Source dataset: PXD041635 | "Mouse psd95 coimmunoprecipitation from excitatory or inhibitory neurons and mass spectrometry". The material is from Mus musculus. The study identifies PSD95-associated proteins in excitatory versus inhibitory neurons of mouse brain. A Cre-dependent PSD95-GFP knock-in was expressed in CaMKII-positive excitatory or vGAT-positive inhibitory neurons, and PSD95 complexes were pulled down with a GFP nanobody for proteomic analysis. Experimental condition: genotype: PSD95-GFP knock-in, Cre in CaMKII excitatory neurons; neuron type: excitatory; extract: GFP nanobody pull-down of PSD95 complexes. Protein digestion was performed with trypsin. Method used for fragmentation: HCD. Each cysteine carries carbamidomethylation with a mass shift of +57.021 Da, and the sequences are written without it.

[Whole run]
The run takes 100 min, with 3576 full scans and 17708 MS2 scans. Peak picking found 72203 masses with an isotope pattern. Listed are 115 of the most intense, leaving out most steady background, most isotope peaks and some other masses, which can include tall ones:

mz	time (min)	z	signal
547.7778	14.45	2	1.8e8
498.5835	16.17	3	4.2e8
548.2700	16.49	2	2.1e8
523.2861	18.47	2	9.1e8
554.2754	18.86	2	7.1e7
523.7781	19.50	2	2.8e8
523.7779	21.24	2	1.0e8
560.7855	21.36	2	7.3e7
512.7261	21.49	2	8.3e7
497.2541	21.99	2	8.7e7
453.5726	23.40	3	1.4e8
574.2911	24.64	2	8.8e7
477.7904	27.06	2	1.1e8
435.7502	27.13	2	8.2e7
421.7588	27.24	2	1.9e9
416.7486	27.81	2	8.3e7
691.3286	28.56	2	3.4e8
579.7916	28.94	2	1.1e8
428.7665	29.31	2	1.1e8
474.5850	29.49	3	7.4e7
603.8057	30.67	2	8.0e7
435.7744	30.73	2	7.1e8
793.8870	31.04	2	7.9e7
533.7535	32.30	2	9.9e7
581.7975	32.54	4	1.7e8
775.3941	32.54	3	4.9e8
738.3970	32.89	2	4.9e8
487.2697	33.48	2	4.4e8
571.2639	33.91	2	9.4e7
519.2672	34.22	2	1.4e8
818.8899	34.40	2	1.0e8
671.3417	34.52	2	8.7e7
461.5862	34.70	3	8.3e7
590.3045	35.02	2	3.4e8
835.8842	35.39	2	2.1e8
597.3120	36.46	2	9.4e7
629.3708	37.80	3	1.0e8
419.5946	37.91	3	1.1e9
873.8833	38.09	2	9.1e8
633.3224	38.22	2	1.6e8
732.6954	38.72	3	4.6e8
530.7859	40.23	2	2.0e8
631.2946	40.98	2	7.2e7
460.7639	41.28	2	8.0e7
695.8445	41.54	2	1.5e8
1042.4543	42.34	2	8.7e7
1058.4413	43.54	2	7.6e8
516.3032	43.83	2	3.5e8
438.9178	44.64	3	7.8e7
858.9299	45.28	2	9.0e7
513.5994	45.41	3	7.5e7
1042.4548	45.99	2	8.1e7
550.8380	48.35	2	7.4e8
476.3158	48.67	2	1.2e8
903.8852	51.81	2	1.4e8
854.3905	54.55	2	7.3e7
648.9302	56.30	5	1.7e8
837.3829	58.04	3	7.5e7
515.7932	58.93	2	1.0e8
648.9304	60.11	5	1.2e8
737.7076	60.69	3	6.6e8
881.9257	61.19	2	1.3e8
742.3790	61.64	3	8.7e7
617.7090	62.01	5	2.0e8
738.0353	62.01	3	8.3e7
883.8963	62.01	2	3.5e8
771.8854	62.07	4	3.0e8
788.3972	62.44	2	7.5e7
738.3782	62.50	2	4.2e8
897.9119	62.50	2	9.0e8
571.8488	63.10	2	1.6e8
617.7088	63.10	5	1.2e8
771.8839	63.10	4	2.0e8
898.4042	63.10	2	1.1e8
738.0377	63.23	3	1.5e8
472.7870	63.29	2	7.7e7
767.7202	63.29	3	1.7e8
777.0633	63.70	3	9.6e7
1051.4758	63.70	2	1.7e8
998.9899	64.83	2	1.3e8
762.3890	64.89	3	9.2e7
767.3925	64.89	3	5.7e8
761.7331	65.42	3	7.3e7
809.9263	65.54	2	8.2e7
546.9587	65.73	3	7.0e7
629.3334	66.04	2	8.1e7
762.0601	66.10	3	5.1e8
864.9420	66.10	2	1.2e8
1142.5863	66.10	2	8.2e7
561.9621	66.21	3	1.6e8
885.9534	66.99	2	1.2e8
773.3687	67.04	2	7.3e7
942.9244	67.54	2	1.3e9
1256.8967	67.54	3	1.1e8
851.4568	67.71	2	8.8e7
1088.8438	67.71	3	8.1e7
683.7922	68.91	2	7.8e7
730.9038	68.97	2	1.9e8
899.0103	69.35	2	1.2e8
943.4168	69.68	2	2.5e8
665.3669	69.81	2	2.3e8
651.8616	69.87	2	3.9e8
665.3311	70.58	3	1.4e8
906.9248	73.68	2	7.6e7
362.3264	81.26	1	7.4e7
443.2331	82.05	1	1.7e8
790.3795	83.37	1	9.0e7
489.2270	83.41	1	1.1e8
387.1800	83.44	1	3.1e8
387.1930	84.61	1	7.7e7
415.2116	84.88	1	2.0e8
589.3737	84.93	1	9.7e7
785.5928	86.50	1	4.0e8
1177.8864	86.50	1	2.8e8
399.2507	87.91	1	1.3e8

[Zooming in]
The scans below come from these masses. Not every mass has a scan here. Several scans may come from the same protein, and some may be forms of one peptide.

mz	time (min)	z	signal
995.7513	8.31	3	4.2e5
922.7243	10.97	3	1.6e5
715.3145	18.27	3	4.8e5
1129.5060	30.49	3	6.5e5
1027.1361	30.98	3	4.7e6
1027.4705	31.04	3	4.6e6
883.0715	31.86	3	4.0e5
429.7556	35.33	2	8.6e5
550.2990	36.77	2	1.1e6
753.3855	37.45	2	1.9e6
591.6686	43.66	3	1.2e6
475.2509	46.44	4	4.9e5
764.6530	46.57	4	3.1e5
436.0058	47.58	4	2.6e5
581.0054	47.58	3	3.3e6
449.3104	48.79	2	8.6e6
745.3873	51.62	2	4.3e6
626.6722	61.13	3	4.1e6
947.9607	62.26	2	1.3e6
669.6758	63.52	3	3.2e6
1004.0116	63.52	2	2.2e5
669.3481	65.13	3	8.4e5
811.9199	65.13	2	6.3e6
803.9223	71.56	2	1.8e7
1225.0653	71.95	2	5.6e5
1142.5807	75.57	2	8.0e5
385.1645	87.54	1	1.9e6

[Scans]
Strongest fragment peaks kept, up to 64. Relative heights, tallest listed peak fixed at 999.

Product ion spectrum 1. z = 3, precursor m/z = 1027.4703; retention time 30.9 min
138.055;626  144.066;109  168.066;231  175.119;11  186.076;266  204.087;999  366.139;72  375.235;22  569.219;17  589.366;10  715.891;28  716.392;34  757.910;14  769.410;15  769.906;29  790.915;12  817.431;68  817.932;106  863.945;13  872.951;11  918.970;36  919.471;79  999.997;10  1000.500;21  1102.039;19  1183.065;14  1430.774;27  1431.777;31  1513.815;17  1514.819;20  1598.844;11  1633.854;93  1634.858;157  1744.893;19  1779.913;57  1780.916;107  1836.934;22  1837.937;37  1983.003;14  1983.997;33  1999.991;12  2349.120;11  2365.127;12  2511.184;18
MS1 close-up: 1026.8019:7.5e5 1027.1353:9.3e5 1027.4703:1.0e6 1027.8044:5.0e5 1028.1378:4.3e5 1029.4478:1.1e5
Interpreted peaks: {"175.119": "y1 +R", "375.235": "y3 +SL", "589.366": "y5 +TL", "138.055": "HexNAc fragment", "144.066": "HexNAc fragment", "168.066": "HexNAc-2H2O", "186.076": "HexNAc-H2O", "204.087": "HexNAc", "366.139": "HexHexNAc", "715.891": "Y0^2+", "817.431": "Y1^2+", "918.970": "Y2^2+", "999.997": "Y3^2+", "1430.774": "Y0", "1633.854": "Y1", "1779.913": "Y1+Fuc", "1836.934": "Y2", "1983.003": "Y2+Fuc", "716.392": "Y0^2+ iso1", "817.932": "Y1^2+ iso1", "919.471": "Y2^2+ iso1", "1000.500": "Y3^2+ iso1", "1431.777": "Y0 iso1", "1634.858": "Y1 iso1", "1780.916": "Y1+Fuc iso1", "1837.937": "Y2 iso1", "1983.997": "Y2+Fuc iso1"}
Possible sequences: {"VGKWEN[+1647.6132]QTLSLR via the M+2 peak": 0.90}

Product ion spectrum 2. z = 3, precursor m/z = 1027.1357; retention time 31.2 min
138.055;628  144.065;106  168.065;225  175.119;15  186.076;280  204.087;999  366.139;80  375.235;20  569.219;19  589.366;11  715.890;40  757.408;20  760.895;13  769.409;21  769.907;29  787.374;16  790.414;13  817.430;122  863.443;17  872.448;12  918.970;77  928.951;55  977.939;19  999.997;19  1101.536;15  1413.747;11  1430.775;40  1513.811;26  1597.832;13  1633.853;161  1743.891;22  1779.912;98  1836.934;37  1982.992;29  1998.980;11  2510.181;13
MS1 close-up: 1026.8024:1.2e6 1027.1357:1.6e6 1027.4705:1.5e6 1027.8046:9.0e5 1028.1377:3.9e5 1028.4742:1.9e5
Interpreted peaks: {"175.119": "y1 +R", "375.235": "y3 +SL", "589.366": "y5 +TL", "138.055": "HexNAc fragment", "144.065": "HexNAc fragment", "168.065": "HexNAc-2H2O", "186.076": "HexNAc-H2O", "204.087": "HexNAc", "366.139": "HexHexNAc", "715.890": "Y0^2+", "817.430": "Y1^2+", "918.970": "Y2^2+", "999.997": "Y3^2+", "1430.775": "Y0", "1633.853": "Y1", "1779.912": "Y1+Fuc", "1836.934": "Y2", "1982.992": "Y2+Fuc", "1998.980": "Y3"}
Possible sequences: {"VGKWEN[+1647.6132]QTLSLR via the M+1 peak": 0.90}

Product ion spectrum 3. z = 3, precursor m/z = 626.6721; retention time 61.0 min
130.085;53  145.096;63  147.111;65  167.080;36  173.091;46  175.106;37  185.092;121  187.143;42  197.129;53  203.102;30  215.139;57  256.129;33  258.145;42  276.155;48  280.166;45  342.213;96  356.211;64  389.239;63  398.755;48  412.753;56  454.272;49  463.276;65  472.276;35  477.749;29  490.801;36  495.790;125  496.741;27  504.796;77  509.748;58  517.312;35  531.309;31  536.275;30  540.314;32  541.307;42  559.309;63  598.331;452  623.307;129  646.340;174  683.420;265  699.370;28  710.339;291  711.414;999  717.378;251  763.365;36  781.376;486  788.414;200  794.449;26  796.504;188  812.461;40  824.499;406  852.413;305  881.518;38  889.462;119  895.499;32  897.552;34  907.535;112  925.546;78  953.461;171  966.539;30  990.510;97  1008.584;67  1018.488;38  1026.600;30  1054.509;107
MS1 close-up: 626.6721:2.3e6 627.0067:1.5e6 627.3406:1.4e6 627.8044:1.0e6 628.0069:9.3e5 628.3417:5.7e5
Interpreted peaks: {"147.111": "y1 +K", "276.155": "y2 +E", "389.239": "y3 +L", "536.275": "y4 +M[+15.9949]", "623.307": "y5 +S", "710.339": "y6 +S", "781.376": "y7 +A", "852.413": "y8 +A", "953.461": "y9 +T", "1054.509": "y10 +T", "541.307": "b5", "598.331": "b6 +G", "711.414": "b7 +I", "356.211": "b7^2+", "824.499": "b8 +L", "412.753": "b8^2+", "925.546": "b9 +T", "463.276": "b9^2+", "1026.600": "b10 +T", "130.085": "y1-NH3", "258.145": "y2-H2O", "472.276": "y4-CH4SO", "559.309": "y5-CH4SO", "646.340": "y6-CH4SO", "763.365": "y7-H2O", "788.414": "y8-CH4SO", "889.462": "y9-CH4SO", "990.510": "y10-CH4SO", "717.378": "y14-NH3^2+", "907.535": "b9-H2O", "454.272": "b9-H2O^2+", "1008.584": "b10-H2O", "504.796": "b10-H2O^2+", "540.314": "b11-H2O^2+", "683.420": "a7", "796.504": "a8", "897.552": "a9", "145.096": "internal TA-CO", "173.091": "internal TA", "175.106": "internal TT-CO", "185.092": "internal TT-H2O", "187.143": "internal LT-CO", "197.129": "internal LT-H2O", "203.102": "internal TT", "215.139": "internal LT"}
Possible sequences: {"VRDGLGILTTAASSM[+15.9949]LEK": 0.99}

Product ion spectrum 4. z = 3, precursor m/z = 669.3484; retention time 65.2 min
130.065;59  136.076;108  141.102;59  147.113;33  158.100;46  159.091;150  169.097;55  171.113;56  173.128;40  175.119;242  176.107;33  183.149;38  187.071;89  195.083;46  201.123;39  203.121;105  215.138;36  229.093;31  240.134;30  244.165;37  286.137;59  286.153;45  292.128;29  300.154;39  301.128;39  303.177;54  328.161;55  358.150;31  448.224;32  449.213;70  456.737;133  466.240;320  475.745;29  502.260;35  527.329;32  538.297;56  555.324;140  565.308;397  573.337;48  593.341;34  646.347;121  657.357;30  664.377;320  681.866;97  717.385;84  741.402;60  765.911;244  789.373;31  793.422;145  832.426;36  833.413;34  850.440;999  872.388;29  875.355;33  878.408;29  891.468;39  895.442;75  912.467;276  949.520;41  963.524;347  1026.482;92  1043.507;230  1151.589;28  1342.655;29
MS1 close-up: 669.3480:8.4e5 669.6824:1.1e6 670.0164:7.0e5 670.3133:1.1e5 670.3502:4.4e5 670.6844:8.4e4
Interpreted peaks: {"175.119": "y1 +R", "303.177": "y2 +Q", "466.240": "y3 +Y", "565.308": "y4 +V", "664.377": "y5 +V", "793.422": "y6 +E", "850.440": "y7 +G", "963.524": "y8 +I", "1151.589": "y10 +GM", "555.324": "b5", "741.402": "b6 +W", "912.467": "b8 +NG", "456.737": "b8^2+", "1043.507": "b9 +M", "1342.655": "b12 +IGE", "286.153": "y2-NH3", "449.213": "y3-NH3", "832.426": "y7-H2O", "833.413": "y7-NH3", "538.297": "b5-NH3", "895.442": "b8-NH3", "448.224": "b8-NH3^2+", "1026.482": "b9-NH3", "527.329": "a5", "171.113": "internal IG", "187.071": "internal GE", "229.093": "internal NN", "286.137": "internal GEV", "292.128": "internal YQ", "300.154": "internal IGE", "301.128": "internal WN", "328.161": "internal VNN", "358.150": "internal WNG", "136.076": "Imm-Y", "159.091": "Imm-W"}
Possible sequences: {"KVNNVWNGMIGEVVYQR": 0.99}

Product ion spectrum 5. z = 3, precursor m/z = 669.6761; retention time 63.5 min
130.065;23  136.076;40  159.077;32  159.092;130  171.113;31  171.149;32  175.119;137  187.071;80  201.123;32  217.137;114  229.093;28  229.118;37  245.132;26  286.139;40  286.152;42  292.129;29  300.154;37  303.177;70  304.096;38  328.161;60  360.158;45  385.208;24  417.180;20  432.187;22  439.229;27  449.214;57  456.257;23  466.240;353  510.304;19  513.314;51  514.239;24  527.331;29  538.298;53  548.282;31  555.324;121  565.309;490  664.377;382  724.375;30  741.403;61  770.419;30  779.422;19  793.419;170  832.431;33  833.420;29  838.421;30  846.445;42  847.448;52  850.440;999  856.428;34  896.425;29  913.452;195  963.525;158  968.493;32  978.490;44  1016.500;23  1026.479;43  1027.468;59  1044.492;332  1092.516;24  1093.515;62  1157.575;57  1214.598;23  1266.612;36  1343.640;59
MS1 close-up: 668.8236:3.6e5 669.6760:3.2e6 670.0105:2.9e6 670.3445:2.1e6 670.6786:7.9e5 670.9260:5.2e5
Against scan 4, the neutral mass is about 0.98 Da heavier. The peaks in common include that scan's y1, y2, y3, y4, y5, y6, y7 and y8. Moved by the same mass: scan 4's b8 to 913.452, b9 to 1044.492, b12 to 1343.640.
Interpreted peaks: {"175.119": "y1 +R", "303.177": "y2 +Q", "466.240": "y3 +Y", "565.309": "y4 +V", "664.377": "y5 +V", "793.419": "y6 +E", "850.440": "y7 +G", "963.525": "y8 +I", "1266.612": "y11 +N[+0.9840]GM", "456.257": "b4", "555.324": "b5 +V", "741.403": "b6 +W", "856.428": "b7 +N[+0.9840]", "913.452": "b8 +G", "1044.492": "b9 +M", "1157.575": "b10 +I", "1214.598": "b11 +G", "1343.640": "b12 +E", "286.152": "y2-NH3", "449.214": "y3-NH3", "548.282": "y4-NH3", "832.431": "y7-H2O", "439.229": "b4-NH3", "538.298": "b5-NH3", "724.375": "b6-NH3", "838.421": "b7-H2O", "896.425": "b8-NH3", "1026.479": "b9-H2O", "1027.468": "b9-NH3", "514.239": "b9-NH3^2+", "527.331": "a5", "1016.500": "a9", "159.077": "internal GE-CO", "171.113": "internal IG", "187.071": "internal GE", "201.123": "internal EV-CO", "217.137": "internal MI-CO", "229.093": "internal NN", "229.118": "internal EV", "245.132": "internal MI", "286.139": "internal GEV", "292.129": "internal YQ", "300.154": "internal IGE", "304.096": "internal N[+0.9840]GM", "328.161": "internal VNN", "385.208": "internal GEVV", "417.180": "internal N[+0.9840]GMI", "136.076": "Imm-Y", "159.092": "Imm-W"}
Possible sequences: {"KVNNVWN[+0.9840]GMIGEVVYQR": 0.99}

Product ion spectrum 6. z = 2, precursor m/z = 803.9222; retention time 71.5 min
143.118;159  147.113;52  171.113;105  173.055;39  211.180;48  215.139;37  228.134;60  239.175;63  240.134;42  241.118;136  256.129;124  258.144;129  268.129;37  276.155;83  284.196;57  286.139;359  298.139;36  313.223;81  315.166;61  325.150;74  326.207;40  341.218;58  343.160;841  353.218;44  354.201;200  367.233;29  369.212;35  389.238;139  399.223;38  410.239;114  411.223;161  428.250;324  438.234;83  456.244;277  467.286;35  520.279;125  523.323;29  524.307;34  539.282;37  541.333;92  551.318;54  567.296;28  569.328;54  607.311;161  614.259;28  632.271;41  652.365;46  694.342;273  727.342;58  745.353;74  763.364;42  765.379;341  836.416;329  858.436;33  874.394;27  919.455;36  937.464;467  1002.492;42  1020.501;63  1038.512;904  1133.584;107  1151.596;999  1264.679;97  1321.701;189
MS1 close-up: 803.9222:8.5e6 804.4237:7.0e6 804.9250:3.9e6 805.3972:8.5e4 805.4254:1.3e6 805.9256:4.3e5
Relative to scan 3, this peptide measures about 271.16 Da lighter. The peaks in common include that scan's y1, y2 and y3.
Interpreted peaks: {"147.113": "y1 +K", "276.155": "y2 +E", "389.238": "y3 +L", "520.279": "y4 +M", "607.311": "y5 +S", "694.342": "y6 +S", "765.379": "y7 +A", "836.416": "y8 +A", "937.464": "y9 +T", "1038.512": "y10 +T", "1151.596": "y11 +L", "1264.679": "y12 +I", "1321.701": "y13 +G", "173.055": "b2 +DG", "286.139": "b3 +L", "343.160": "b4 +G", "456.244": "b5 +I", "569.328": "b6 +L", "919.455": "y9-H2O", "1020.501": "y10-H2O", "1133.584": "y11-H2O", "567.296": "y11-H2O^2+", "268.129": "b3-H2O", "325.150": "b4-H2O", "438.234": "b5-H2O", "551.318": "b6-H2O", "652.365": "b7-H2O", "258.144": "a3", "315.166": "a4", "428.250": "a5", "541.333": "a6", "143.118": "internal GL-CO", "171.113": "internal GL", "215.139": "internal LT", "228.134": "internal GLG", "284.196": "internal LGI", "341.218": "internal GLGI"}
Possible sequences: {"DGLGILTTAASSMLEK": 0.99}

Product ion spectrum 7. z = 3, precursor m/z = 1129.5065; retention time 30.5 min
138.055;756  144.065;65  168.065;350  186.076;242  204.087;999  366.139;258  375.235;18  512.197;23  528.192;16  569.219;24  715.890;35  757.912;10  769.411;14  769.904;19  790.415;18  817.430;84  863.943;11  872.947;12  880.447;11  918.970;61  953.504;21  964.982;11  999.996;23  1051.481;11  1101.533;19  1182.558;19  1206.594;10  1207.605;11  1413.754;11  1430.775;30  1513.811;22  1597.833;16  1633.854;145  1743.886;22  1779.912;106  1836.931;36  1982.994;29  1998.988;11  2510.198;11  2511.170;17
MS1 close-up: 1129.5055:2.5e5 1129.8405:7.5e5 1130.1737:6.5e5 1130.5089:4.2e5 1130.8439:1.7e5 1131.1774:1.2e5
Interpreted peaks: nothing assigned
Possible sequences: no reliable match

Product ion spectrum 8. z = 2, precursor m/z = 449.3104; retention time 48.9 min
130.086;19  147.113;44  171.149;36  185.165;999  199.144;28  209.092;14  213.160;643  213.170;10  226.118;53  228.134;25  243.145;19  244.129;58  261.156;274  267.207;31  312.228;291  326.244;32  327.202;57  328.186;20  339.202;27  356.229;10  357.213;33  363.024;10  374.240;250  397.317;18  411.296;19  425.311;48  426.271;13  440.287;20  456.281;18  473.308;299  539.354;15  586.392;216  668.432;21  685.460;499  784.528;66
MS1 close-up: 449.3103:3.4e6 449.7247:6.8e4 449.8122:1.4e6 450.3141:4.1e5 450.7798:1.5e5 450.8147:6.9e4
Interpreted peaks: {"147.113": "y1 +K", "261.156": "y2 +N", "374.240": "y3 +L", "473.308": "y4 +V", "586.392": "y5 +I", "685.460": "y6 +V", "784.528": "y7 +V", "213.160": "b2 +LV", "312.228": "b3 +V", "425.311": "b4 +I", "130.086": "y1-NH3", "243.145": "y2-H2O", "244.129": "y2-NH3", "356.229": "y3-H2O", "357.213": "y3-NH3", "456.281": "y4-NH3", "668.432": "y6-NH3", "185.165": "a2", "397.317": "a4", "171.149": "internal VV-CO", "199.144": "internal VV", "228.134": "internal LN", "326.244": "internal IVL", "327.202": "internal VLN", "411.296": "internal VVIV", "440.287": "internal IVLN"}
Possible sequences: {"LVVIVLNK": 0.99}

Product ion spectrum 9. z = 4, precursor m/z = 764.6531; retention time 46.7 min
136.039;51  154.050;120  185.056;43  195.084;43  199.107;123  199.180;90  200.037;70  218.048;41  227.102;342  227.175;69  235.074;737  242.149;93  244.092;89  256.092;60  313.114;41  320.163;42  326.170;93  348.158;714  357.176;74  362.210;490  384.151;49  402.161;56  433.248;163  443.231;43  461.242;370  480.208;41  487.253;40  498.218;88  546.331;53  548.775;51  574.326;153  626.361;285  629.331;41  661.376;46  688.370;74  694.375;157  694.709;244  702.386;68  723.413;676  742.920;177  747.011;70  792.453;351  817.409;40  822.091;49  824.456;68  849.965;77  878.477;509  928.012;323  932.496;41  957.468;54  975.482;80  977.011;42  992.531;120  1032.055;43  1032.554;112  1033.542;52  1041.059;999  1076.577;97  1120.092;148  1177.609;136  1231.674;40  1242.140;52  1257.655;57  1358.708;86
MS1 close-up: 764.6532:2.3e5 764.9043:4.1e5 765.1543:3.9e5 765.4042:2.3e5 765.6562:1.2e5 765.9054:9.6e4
Interpreted peaks: {"626.361": "y5", "723.413": "y6 +P", "362.210": "y6^2+", "824.456": "y7 +T", "1231.674": "y12", "742.920": "y14^2+ +PR", "792.453": "y15^2+ +V", "849.965": "y16^2+ +D", "878.477": "y17^2+ +G", "928.012": "y18^2+ +V", "992.531": "y19^2+ +E", "1041.059": "y20^2+ +P", "694.375": "y20^3+", "1076.577": "y21^2+ +A", "1120.092": "y22^2+ +S", "1177.609": "y23^2+ +D", "235.074": "b2 +SM[+15.9949]", "348.158": "b3 +I", "461.242": "b4 +I", "574.326": "b5 +L", "702.386": "b6 +Q", "817.409": "b7 +D", "975.482": "b9 +SA", "1032.055": "y20-H2O^2+", "1032.554": "y20-NH3^2+", "443.231": "b4-H2O", "957.468": "b9-H2O", "320.163": "a3", "433.248": "a4", "546.331": "a5", "199.107": "internal TP", "199.180": "internal II-CO", "227.102": "internal PE", "227.175": "internal II", "242.149": "internal LQ", "244.092": "internal QD", "326.170": "internal PEV", "357.176": "internal LQD", "402.161": "internal QDSA", "498.218": "internal PEVGD", "694.709": "y20^3+ iso1"}
Possible sequences: {"SM[+15.9949]IILQDSAPEVGDVPRPAPAATPPERPK": 0.99}

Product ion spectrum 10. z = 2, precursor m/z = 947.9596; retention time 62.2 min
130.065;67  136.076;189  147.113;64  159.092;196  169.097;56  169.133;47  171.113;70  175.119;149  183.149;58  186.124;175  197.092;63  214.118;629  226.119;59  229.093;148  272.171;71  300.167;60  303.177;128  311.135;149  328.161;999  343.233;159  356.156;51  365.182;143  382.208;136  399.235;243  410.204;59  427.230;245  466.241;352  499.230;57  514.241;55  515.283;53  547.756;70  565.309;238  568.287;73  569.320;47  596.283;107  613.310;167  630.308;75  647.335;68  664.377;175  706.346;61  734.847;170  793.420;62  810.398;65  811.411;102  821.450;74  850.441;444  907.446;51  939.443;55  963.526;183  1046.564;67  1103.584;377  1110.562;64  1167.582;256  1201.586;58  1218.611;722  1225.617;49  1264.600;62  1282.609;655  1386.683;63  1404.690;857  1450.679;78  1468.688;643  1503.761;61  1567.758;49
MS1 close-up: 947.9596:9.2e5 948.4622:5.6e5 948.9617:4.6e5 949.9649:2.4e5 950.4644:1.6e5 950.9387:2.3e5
Compared with scan 5, the neutral mass is about 112.10 Da lighter. Recurring here: scan 5's y1, y2, y3, y4, y5, y6, y7 and y8.
Interpreted peaks: {"175.119": "y1 +R", "303.177": "y2 +Q", "466.241": "y3 +Y", "565.309": "y4 +V", "664.377": "y5 +V", "793.420": "y6 +E", "850.441": "y7 +G", "963.526": "y8 +I", "1110.562": "y9 +M[+15.9949]", "1167.582": "y10 +G", "1282.609": "y11 +N[+0.9840]", "1468.688": "y12 +W", "734.847": "y12^2+", "1567.758": "y13 +V", "214.118": "b2 +VN", "328.161": "b3 +N", "427.230": "b4 +V", "613.310": "b5 +W", "1046.564": "y9-CH4SO", "1103.584": "y10-CH4SO", "1218.611": "y11-CH4SO", "1264.600": "y11-H2O", "1404.690": "y12-CH4SO", "1450.679": "y12-H2O", "1503.761": "y13-CH4SO", "197.092": "b2-NH3", "311.135": "b3-NH3", "410.204": "b4-NH3", "596.283": "b5-NH3", "186.124": "a2", "300.167": "a3", "399.235": "a4", "939.443": "parent-NH3^2+", "171.113": "internal IG", "229.093": "internal NN", "514.241": "internal NNVW", "136.076": "Imm-Y", "159.092": "Imm-W"}
Possible sequences: {"VNNVWN[+0.9840]GM[+15.9949]IGEVVYQR": 0.99}

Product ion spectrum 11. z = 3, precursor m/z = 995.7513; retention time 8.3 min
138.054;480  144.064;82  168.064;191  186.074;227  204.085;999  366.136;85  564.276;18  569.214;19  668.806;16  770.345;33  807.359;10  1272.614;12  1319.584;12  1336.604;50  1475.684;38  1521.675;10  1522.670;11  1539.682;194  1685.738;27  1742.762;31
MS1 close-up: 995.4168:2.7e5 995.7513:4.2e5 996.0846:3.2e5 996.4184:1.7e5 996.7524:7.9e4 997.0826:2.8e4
Interpreted peaks: nothing assigned
Possible sequences: not identified

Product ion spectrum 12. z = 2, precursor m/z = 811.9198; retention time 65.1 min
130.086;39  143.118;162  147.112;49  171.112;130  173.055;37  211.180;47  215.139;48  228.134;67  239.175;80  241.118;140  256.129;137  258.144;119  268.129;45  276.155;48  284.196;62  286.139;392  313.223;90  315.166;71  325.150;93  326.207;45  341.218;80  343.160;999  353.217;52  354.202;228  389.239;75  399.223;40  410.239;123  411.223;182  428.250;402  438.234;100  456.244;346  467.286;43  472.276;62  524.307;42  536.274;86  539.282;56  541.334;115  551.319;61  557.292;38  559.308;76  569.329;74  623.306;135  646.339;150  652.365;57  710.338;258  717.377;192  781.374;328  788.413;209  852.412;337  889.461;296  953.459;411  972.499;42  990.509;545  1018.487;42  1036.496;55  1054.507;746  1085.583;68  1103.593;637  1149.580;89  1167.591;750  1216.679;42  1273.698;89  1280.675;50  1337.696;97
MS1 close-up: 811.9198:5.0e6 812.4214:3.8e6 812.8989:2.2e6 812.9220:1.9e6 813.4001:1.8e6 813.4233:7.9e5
Against scan 6, the neutral mass is about 16.00 Da heavier. Recurring here: scan 6's b2, b3, b4, b5, b6, y1, y2 and y3. Shifted by that mass: scan 6's y4 to 536.274, y5 to 623.306, y6 to 710.338, y7 to 781.374, y8 to 852.412.
Interpreted peaks: {"147.112": "y1 +K", "276.155": "y2 +E", "389.239": "y3 +L", "536.274": "y4 +M[+15.9949]", "623.306": "y5 +S", "710.338": "y6 +S", "781.374": "y7 +A", "852.412": "y8 +A", "953.459": "y9 +T", "1054.507": "y10 +T", "1167.591": "y11 +L", "1280.675": "y12 +I", "1337.696": "y13 +G", "173.055": "b2 +DG", "286.139": "b3 +L", "343.160": "b4 +G", "456.244": "b5 +I", "569.329": "b6 +L", "130.086": "y1-NH3", "472.276": "y4-CH4SO", "559.308": "y5-CH4SO", "646.339": "y6-CH4SO", "788.413": "y8-CH4SO", "889.461": "y9-CH4SO", "990.509": "y10-CH4SO", "1036.496": "y10-H2O", "1103.593": "y11-CH4SO", "1149.580": "y11-H2O", "1216.679": "y12-CH4SO", "1273.698": "y13-CH4SO", "717.377": "y14-NH3^2+", "268.129": "b3-H2O", "325.150": "b4-H2O", "438.234": "b5-H2O", "551.319": "b6-H2O", "652.365": "b7-H2O", "258.144": "a3", "315.166": "a4", "428.250": "a5", "541.334": "a6", "143.118": "internal GL-CO", "171.112": "internal GL", "215.139": "internal LT", "228.134": "internal GLG", "284.196": "internal LGI", "341.218": "internal GLGI"}
Possible sequences: {"DGLGILTTAASSM[+15.9949]LEK": 0.99}

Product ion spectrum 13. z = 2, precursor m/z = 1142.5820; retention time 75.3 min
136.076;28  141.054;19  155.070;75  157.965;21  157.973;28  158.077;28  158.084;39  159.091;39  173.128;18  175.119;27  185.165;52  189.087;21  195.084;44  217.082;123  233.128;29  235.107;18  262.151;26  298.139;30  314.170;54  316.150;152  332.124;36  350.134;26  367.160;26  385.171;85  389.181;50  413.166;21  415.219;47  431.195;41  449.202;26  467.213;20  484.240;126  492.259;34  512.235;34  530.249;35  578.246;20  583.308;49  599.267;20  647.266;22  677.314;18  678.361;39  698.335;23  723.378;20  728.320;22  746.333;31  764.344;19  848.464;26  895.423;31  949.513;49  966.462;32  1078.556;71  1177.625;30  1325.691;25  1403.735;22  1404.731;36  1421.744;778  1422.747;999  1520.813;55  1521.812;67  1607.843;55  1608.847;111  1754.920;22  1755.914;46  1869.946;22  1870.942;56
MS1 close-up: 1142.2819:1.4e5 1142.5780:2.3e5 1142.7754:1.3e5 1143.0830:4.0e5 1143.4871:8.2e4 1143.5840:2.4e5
Interpreted peaks: {"175.119": "y1 +R", "262.151": "y2 +S", "492.259": "y4 +MV", "678.361": "y6 +SV", "848.464": "y8 +GI", "949.513": "y9 +T", "1078.556": "y10 +E", "1177.625": "y11 +V", "1421.744": "y13 +PF", "1520.813": "y14 +V", "1607.843": "y15 +S", "1754.920": "y16 +F", "1869.946": "y17 +D", "217.082": "b2 +SE", "316.150": "b3 +V", "415.219": "b4 +V", "530.249": "b5 +D", "677.314": "b6 +F", "764.344": "b7 +S", "1403.735": "y13-H2O", "298.139": "b3-H2O", "512.235": "b5-H2O", "746.333": "b7-H2O", "189.087": "a2", "235.107": "internal FS", "314.170": "internal VVD", "332.124": "internal DFS-H2O", "350.134": "internal DFS", "449.202": "internal VDFS", "1404.731": "y13-H2O iso1", "1422.747": "y13 iso1", "1521.812": "y14 iso1"}
Possible sequences: {"SEVVDFSVPFVETGISVMVSR": 0.99}

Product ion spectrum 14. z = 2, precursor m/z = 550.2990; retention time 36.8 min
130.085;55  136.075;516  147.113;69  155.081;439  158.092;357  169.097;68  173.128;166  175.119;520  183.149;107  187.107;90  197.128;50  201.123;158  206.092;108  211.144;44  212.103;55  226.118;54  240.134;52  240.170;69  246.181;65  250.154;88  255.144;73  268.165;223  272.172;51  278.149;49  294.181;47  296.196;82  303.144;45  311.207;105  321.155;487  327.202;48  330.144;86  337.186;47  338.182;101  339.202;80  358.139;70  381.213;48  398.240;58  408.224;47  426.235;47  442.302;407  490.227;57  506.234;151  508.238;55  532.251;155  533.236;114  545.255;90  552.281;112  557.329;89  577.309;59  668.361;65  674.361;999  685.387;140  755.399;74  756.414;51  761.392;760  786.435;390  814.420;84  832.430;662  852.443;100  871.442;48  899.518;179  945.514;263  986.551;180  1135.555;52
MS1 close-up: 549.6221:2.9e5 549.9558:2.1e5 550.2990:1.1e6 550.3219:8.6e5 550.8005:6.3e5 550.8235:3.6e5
Interpreted peaks: {"175.119": "y1 +R", "272.172": "y2 +P", "577.309": "y5 +AFS", "674.361": "y6 +P", "761.392": "y7 +S", "832.430": "y8 +A", "945.514": "y9 +L", "155.081": "b2 +GP", "268.165": "b3 +L", "339.202": "b4 +A", "426.235": "b5 +S", "158.092": "y1-NH3", "255.144": "y2-NH3", "814.420": "y8-H2O", "250.154": "b3-H2O", "408.224": "b5-H2O", "240.170": "a3", "311.207": "a4", "398.240": "a5", "169.097": "internal PA", "183.149": "internal PL-CO", "211.144": "internal PL"}
Possible sequences: {"GPLASPAFSPR": 0.99}

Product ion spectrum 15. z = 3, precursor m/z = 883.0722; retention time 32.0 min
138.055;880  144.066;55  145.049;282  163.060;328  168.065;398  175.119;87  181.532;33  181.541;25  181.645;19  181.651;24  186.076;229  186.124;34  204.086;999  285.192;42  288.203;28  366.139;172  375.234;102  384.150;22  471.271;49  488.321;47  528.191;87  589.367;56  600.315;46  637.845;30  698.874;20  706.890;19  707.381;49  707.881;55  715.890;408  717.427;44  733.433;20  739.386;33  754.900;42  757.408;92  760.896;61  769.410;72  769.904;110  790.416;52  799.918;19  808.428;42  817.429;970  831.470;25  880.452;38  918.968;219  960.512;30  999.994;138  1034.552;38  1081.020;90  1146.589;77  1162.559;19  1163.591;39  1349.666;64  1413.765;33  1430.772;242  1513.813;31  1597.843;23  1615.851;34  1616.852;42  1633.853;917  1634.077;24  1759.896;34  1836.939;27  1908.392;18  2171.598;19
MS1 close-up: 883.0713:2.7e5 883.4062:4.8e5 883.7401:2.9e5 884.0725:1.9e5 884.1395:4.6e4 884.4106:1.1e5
Interpreted peaks: {"175.119": "y1 +R", "288.203": "y2 +L", "375.234": "y3 +S", "488.321": "y4 +L", "589.367": "y5 +T", "717.427": "y6 +Q", "831.470": "y7 +N", "960.512": "y8 +E", "1146.589": "y9 +W", "637.845": "y10^2+ +K", "285.192": "b3 +VGK", "471.271": "b4 +W", "600.315": "b5 +E", "138.055": "HexNAc fragment", "144.066": "HexNAc fragment", "168.065": "HexNAc-2H2O", "186.076": "HexNAc-H2O", "204.086": "HexNAc", "366.139": "HexHexNAc", "528.191": "Hex2HexNAc", "715.890": "Y0^2+", "817.429": "Y1^2+", "918.968": "Y2^2+", "999.994": "Y3^2+", "1081.020": "Y4^2+", "1430.772": "Y0", "1633.853": "Y1", "1836.939": "Y2", "186.124": "internal GK"}
Possible sequences: {"VGKWEN[+1216.4229]QTLSLR": 0.90}

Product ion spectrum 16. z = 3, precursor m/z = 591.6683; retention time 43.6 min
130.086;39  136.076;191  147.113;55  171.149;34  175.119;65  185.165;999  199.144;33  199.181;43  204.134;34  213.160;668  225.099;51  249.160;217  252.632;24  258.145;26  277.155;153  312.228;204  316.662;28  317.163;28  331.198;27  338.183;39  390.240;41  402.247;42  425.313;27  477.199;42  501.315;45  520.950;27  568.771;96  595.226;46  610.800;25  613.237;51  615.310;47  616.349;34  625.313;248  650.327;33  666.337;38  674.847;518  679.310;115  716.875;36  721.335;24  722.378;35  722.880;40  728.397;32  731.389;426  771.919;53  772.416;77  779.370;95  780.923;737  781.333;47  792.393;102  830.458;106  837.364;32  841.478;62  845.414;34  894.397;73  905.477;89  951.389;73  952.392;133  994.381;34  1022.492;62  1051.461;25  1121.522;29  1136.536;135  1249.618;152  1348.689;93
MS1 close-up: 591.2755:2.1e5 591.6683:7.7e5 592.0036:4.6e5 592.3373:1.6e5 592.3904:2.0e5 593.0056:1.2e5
Relative to scan 8, the neutral mass is about 875.38 Da heavier. Shared peaks include that scan's b2, b3, b4 and y1. Shifted by that mass: scan 8's y2 to 1136.536 (y8 here), y3 to 1249.618 (y9 here), y4 to 1348.689 (y10 here).
Interpreted peaks: {"147.113": "y1 +K", "779.370": "y5", "894.397": "y6 +D", "1022.492": "y7 +K", "1136.536": "y8 +N", "568.771": "y8^2+", "1249.618": "y9 +L", "625.313": "y9^2+", "1348.689": "y10 +V", "674.847": "y10^2+", "731.389": "y11^2+ +I", "780.923": "y12^2+ +V", "520.950": "y12^3+", "830.458": "y13^2+ +V", "213.160": "b2 +LV", "312.228": "b3 +V", "425.313": "b4 +I", "130.086": "y1-NH3", "258.145": "y2-H2O", "477.199": "y3-NH3", "666.337": "y10-NH3^2+", "722.378": "y11-H2O^2+", "722.880": "y11-NH3^2+", "771.919": "y12-H2O^2+", "772.416": "y12-NH3^2+", "185.165": "a2", "171.149": "internal VV-CO", "199.144": "internal VV"}
Possible sequences: {"LVVIVLNKDREW[+31.9898]EK": 0.90}

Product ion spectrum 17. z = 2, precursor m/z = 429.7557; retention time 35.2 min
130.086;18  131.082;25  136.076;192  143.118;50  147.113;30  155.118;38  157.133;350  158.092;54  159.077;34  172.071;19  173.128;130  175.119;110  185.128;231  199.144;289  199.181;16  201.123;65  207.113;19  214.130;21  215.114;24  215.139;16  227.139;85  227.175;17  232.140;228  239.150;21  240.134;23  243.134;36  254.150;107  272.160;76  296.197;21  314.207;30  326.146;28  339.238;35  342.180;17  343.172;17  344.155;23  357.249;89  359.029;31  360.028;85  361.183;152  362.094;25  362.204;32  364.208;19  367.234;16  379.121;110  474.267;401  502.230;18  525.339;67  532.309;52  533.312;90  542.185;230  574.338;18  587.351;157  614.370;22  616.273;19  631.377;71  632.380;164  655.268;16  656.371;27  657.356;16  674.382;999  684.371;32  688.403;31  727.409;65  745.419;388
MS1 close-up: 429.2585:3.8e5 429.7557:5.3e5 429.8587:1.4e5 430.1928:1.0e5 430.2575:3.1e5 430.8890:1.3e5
Interpreted peaks: {"175.119": "y1 +R", "232.140": "y2 +G", "361.183": "y3 +E", "474.267": "y4 +L", "587.351": "y5 +L", "674.382": "y6 +S", "745.419": "y7 +A", "185.128": "b2 +LA", "272.160": "b3 +S", "158.092": "y1-NH3", "214.130": "y2-H2O", "215.114": "y2-NH3", "343.172": "y3-H2O", "344.155": "y3-NH3", "656.371": "y6-H2O", "657.356": "y6-NH3", "727.409": "y7-H2O", "364.208": "y7-H2O^2+", "254.150": "b3-H2O", "367.234": "b4-H2O", "157.133": "a2", "131.082": "internal AS-CO", "159.077": "internal AS", "173.128": "internal SL-CO", "199.181": "internal LL-CO", "201.123": "internal SL", "215.139": "internal LE-CO", "227.175": "internal LL", "243.134": "internal LE", "296.197": "internal SLL-H2O", "314.207": "internal SLL"}
Possible sequences: {"LASLLEGR": 0.99}

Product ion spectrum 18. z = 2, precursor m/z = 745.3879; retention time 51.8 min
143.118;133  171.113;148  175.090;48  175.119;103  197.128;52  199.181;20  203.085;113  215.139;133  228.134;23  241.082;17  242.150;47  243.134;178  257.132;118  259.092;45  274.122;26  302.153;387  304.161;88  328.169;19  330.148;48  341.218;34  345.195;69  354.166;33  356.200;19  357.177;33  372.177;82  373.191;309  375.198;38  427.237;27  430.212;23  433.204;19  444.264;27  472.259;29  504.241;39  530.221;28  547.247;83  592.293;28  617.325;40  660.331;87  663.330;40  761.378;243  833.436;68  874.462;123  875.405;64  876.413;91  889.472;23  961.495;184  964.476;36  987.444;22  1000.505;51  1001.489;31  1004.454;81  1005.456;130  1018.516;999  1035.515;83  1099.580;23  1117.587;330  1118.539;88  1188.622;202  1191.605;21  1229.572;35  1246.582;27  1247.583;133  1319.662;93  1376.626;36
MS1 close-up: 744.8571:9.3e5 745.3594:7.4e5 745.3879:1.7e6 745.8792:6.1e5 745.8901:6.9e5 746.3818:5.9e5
Interpreted peaks: {"175.119": "y1 +R", "304.161": "y2 +E", "433.204": "y3 +E", "547.247": "y4 +N", "660.331": "y5 +I", "761.378": "y6 +T", "874.462": "y7 +L", "961.495": "y8 +S", "1018.516": "y9 +G", "1117.587": "y10 +V", "1188.622": "y11 +A", "1319.662": "y12 +M", "171.113": "b2 +AV", "302.153": "b3 +M", "373.191": "b4 +A", "472.259": "b5 +V", "530.221": "y4-NH3", "1000.505": "y9-H2O", "1001.489": "y9-NH3", "1099.580": "y10-H2O", "143.118": "a2", "345.195": "a4", "444.264": "a5", "175.090": "internal MA-CO", "197.128": "internal LT-H2O", "203.085": "internal MA", "215.139": "internal LT", "228.134": "internal IN", "241.082": "internal EE-H2O", "259.092": "internal EE", "357.177": "internal INE"}
Possible sequences: {"AVMAVGSLTINEER": 0.99}
Likely also present: IEELEEEIEAER, charge 2, m/z 744.86; its peaks: b2 243.134, b3 372.177, y3 375.198, y4 504.241, y5 617.325, y7 875.405, y8 1004.454, y10 1246.582

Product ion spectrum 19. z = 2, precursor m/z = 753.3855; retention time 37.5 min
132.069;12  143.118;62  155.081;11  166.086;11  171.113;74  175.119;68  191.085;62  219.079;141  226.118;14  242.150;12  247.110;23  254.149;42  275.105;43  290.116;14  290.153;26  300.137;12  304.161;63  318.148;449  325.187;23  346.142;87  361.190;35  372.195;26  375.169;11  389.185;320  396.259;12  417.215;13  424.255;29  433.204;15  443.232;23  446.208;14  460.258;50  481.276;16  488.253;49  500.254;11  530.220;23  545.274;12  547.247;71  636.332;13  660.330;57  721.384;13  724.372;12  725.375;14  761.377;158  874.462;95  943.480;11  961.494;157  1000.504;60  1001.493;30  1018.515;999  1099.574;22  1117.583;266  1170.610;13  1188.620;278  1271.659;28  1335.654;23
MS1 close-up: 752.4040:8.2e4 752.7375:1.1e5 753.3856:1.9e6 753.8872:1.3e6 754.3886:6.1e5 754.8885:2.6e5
Compared with scan 18, the neutral mass is about 16.00 Da heavier. Recurring here: scan 18's y4, y5, y6, y7, y8, y9, y10 and y11. Moved by the same mass: scan 18's b3 to 318.148, b4 to 389.185, b5 to 488.253, y12 to 1335.654.
Interpreted peaks: {"175.119": "y1 +R", "304.161": "y2 +E", "433.204": "y3 +E", "547.247": "y4 +N", "660.330": "y5 +I", "761.377": "y6 +T", "874.462": "y7 +L", "961.494": "y8 +S", "1018.515": "y9 +G", "1117.583": "y10 +V", "1188.620": "y11 +A", "1335.654": "y12 +M[+15.9949]", "171.113": "b2 +AV", "318.148": "b3 +M[+15.9949]", "389.185": "b4 +A", "488.253": "b5 +V", "545.274": "b6 +G", "530.220": "y4-NH3", "943.480": "y8-H2O", "1000.504": "y9-H2O", "1001.493": "y9-NH3", "1099.574": "y10-H2O", "1170.610": "y11-H2O", "1271.659": "y12-CH4SO", "254.149": "b3-CH4SO", "300.137": "b3-H2O", "325.187": "b4-CH4SO", "424.255": "b5-CH4SO", "481.276": "b6-CH4SO", "143.118": "a2", "290.153": "a3", "361.190": "a4", "460.258": "a5", "721.384": "parent-CH4SO^2+", "191.085": "internal M[+15.9949]A-CO", "219.079": "internal M[+15.9949]A", "247.110": "internal VM[+15.9949]", "375.169": "internal M[+15.9949]AVG", "417.215": "internal VM[+15.9949]AV"}
Possible sequences: {"AVM[+15.9949]AVGSLTINEER": 0.99}

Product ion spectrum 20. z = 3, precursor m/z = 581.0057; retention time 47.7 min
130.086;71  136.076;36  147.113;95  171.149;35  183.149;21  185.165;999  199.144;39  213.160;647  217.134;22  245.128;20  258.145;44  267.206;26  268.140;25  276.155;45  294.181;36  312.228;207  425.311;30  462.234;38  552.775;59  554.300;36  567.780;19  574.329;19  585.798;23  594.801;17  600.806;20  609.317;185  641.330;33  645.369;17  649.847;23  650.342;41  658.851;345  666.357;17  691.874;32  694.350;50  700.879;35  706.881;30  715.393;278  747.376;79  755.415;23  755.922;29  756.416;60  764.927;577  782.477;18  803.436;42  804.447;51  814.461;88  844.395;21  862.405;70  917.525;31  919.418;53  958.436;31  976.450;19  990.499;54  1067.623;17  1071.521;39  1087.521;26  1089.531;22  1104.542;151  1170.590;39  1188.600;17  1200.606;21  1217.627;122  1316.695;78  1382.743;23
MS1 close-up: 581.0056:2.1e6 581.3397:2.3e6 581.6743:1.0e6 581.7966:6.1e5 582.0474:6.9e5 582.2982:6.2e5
Against scan 16, the neutral mass is about 31.99 Da lighter. Shared peaks include scan 16's b2, b3, b4 and y1. Moved by the same mass, divided by the ion's charge: scan 16's y5 to 747.376, y6 to 862.405, y7 to 990.499, y8 to 1104.542, y8^2+ to 552.775.
Interpreted peaks: {"147.113": "y1 +K", "276.155": "y2 +E", "462.234": "y3 +W", "747.376": "y5 +RE", "862.405": "y6 +D", "990.499": "y7 +K", "1104.542": "y8 +N", "552.775": "y8^2+", "1217.627": "y9 +L", "609.317": "y9^2+", "1316.695": "y10 +V", "658.851": "y10^2+", "715.393": "y11^2+ +I", "764.927": "y12^2+ +V", "814.461": "y13^2+ +V", "213.160": "b2 +LV", "312.228": "b3 +V", "425.311": "b4 +I", "130.086": "y1-NH3", "258.145": "y2-H2O", "844.395": "y6-H2O", "1087.521": "y8-NH3", "1200.606": "y9-NH3", "600.806": "y9-NH3^2+", "649.847": "y10-H2O^2+", "650.342": "y10-NH3^2+", "706.881": "y11-NH3^2+", "755.922": "y12-H2O^2+", "756.416": "y12-NH3^2+", "185.165": "a2", "171.149": "internal VV-CO", "199.144": "internal VV"}
Possible sequences: {"LVVIVLNKDREWEK": 0.99}

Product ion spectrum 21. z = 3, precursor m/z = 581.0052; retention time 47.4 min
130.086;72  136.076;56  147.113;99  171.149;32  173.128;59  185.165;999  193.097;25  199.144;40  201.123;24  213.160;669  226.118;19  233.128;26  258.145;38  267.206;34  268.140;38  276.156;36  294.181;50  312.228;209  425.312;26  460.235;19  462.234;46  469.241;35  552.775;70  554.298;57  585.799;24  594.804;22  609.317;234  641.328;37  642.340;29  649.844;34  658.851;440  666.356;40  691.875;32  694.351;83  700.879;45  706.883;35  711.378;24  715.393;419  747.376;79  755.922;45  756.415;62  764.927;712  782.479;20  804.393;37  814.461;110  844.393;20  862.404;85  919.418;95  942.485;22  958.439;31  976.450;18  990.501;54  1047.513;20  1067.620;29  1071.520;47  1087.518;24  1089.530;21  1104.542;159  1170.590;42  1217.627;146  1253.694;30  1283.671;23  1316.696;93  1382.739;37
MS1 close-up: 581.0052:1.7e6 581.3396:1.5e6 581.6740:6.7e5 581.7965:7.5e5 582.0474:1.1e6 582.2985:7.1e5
Same precursor as scan 20 and at about the same time. The peaks in common include scan 20's y8^2+, y9, y9^2+, y10, y10^2+, y11^2+, y12^2+ and y13^2+.
Interpreted peaks: {"147.113": "y1 +K", "276.156": "y2 +E", "462.234": "y3 +W", "747.376": "y5 +RE", "862.404": "y6 +D", "990.501": "y7 +K", "1104.542": "y8 +N", "552.775": "y8^2+", "1217.627": "y9 +L", "609.317": "y9^2+", "1316.696": "y10 +V", "658.851": "y10^2+", "715.393": "y11^2+ +I", "764.927": "y12^2+ +V", "814.461": "y13^2+ +V", "213.160": "b2 +LV", "312.228": "b3 +V", "425.312": "b4 +I", "130.086": "y1-NH3", "258.145": "y2-H2O", "844.393": "y6-H2O", "1087.518": "y8-NH3", "649.844": "y10-H2O^2+", "706.883": "y11-NH3^2+", "755.922": "y12-H2O^2+", "756.415": "y12-NH3^2+", "185.165": "a2", "171.149": "internal VV-CO", "199.144": "internal VV"}
Possible sequences: {"LVVIVLNKDREWEK": 0.99}

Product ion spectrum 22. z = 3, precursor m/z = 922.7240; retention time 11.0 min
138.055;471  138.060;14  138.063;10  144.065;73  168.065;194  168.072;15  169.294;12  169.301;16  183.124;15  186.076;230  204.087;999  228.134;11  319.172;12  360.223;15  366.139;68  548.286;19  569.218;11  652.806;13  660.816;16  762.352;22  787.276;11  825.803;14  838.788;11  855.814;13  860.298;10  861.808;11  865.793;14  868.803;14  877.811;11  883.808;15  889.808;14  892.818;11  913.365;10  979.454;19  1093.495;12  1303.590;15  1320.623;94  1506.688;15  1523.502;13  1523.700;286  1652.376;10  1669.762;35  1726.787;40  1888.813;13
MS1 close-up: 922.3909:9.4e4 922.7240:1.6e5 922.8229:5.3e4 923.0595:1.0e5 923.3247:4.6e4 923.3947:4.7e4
Interpreted peaks: nothing assigned
Possible sequences: no peptide assigned

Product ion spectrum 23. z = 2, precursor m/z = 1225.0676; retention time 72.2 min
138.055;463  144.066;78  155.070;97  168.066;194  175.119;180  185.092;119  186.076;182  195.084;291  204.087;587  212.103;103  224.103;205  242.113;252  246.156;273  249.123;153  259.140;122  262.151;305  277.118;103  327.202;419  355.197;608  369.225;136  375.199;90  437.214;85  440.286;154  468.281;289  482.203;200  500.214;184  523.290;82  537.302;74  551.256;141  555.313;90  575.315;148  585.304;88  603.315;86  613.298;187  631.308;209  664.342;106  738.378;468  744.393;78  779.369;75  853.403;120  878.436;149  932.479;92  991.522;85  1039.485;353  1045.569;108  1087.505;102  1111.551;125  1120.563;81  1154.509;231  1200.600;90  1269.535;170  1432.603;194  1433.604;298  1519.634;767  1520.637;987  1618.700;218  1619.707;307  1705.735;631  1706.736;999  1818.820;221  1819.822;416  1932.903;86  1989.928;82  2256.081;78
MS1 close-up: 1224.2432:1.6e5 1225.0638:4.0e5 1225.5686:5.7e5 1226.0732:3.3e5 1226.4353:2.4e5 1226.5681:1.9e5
Interpreted peaks: {"175.119": "y1 +R", "246.156": "y2 +A", "375.199": "y3 +E", "575.315": "y5 +SL", "738.378": "y6 +Y", "853.403": "y7 +D", "1039.485": "y8 +W", "1154.509": "y9 +D", "1269.535": "y10 +D", "1432.603": "y11 +Y", "1519.634": "y12 +S", "1618.700": "y13 +V", "1705.735": "y14 +S", "1818.820": "y15 +I", "277.118": "b2 +EF", "631.308": "b6", "744.393": "b7 +I", "500.214": "b5-H2O", "613.298": "b6-H2O", "249.123": "a2", "603.315": "a6", "224.103": "internal PSG-H2O", "242.113": "internal PSG", "355.197": "internal PSGL", "468.281": "internal PSGLI", "555.313": "internal PSGLIS", "1433.604": "y11 iso1", "1520.637": "y12 iso1", "1619.707": "y13 iso1", "1706.736": "y14 iso1", "1819.822": "y15 iso1"}
Possible sequences: {"EFPSGLISVSYDDWDYSLEAR": 0.99}

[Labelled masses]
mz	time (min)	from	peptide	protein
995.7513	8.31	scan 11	no label	-
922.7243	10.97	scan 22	no label	-
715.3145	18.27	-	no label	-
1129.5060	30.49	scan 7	no label	-
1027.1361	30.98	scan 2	VGKWEN[+1647.6132]QTLSLR via the M+1 peak	Grin2a
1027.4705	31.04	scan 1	VGKWEN[+1647.6132]QTLSLR via the M+2 peak	Grin2a
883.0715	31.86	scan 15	VGKWEN[+1216.4229]QTLSLR	Grin2a
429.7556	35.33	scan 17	LASLLEGR	Shank3
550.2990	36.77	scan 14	GPLASPAFSPR	Shank3
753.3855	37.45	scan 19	AVM[+15.9949]AVGSLTINEER	Grin2a
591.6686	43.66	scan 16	LVVIVLNKDREW[+31.9898]EK	Grin2a
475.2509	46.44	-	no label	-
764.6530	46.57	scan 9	SM[+15.9949]IILQDSAPEVGDVPRPAPAATPPERPK	Shank3
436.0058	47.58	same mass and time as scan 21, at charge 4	LVVIVLNKDREWEK	Grin2a
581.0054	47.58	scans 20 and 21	LVVIVLNKDREWEK	Grin2a
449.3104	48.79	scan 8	LVVIVLNK	Grin2a
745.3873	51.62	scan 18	AVMAVGSLTINEER	Grin2a
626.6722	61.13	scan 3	VRDGLGILTTAASSM[+15.9949]LEK	Grin2a
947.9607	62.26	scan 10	VNNVWN[+0.9840]GM[+15.9949]IGEVVYQR	Grin2a
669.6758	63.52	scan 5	KVNNVWN[+0.9840]GMIGEVVYQR	Grin2a
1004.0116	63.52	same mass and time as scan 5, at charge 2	KVNNVWN[+0.9840]GMIGEVVYQR	Grin2a
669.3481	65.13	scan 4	KVNNVWNGMIGEVVYQR	Grin2a
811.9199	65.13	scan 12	DGLGILTTAASSM[+15.9949]LEK	Grin2a
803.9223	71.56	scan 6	DGLGILTTAASSMLEK	Grin2a
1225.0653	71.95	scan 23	EFPSGLISVSYDDWDYSLEAR	Grin2a
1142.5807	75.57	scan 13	SEVVDFSVPFVETGISVMVSR	Grin2a
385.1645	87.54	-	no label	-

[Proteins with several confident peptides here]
- Scans 1, 2, 3, 4, 5, 6, 8, 10, 12, 13, 15, 16, 18, 19, 20, 21 and 23: 10 peptides of Glutamate receptor ionotropic, NMDA 2A (Grin2a, P35436). These scans cover residues 271-309, 361-386 and 488-539 of its 1464 residues.
- Scans 9, 14 and 17: 3 peptides of SH3 and multiple ankyrin repeat domains protein 3 (Shank3, Q4ACU6). These scans cover residues 788-795, 890-918 and 1155-1165 of its 1730 residues.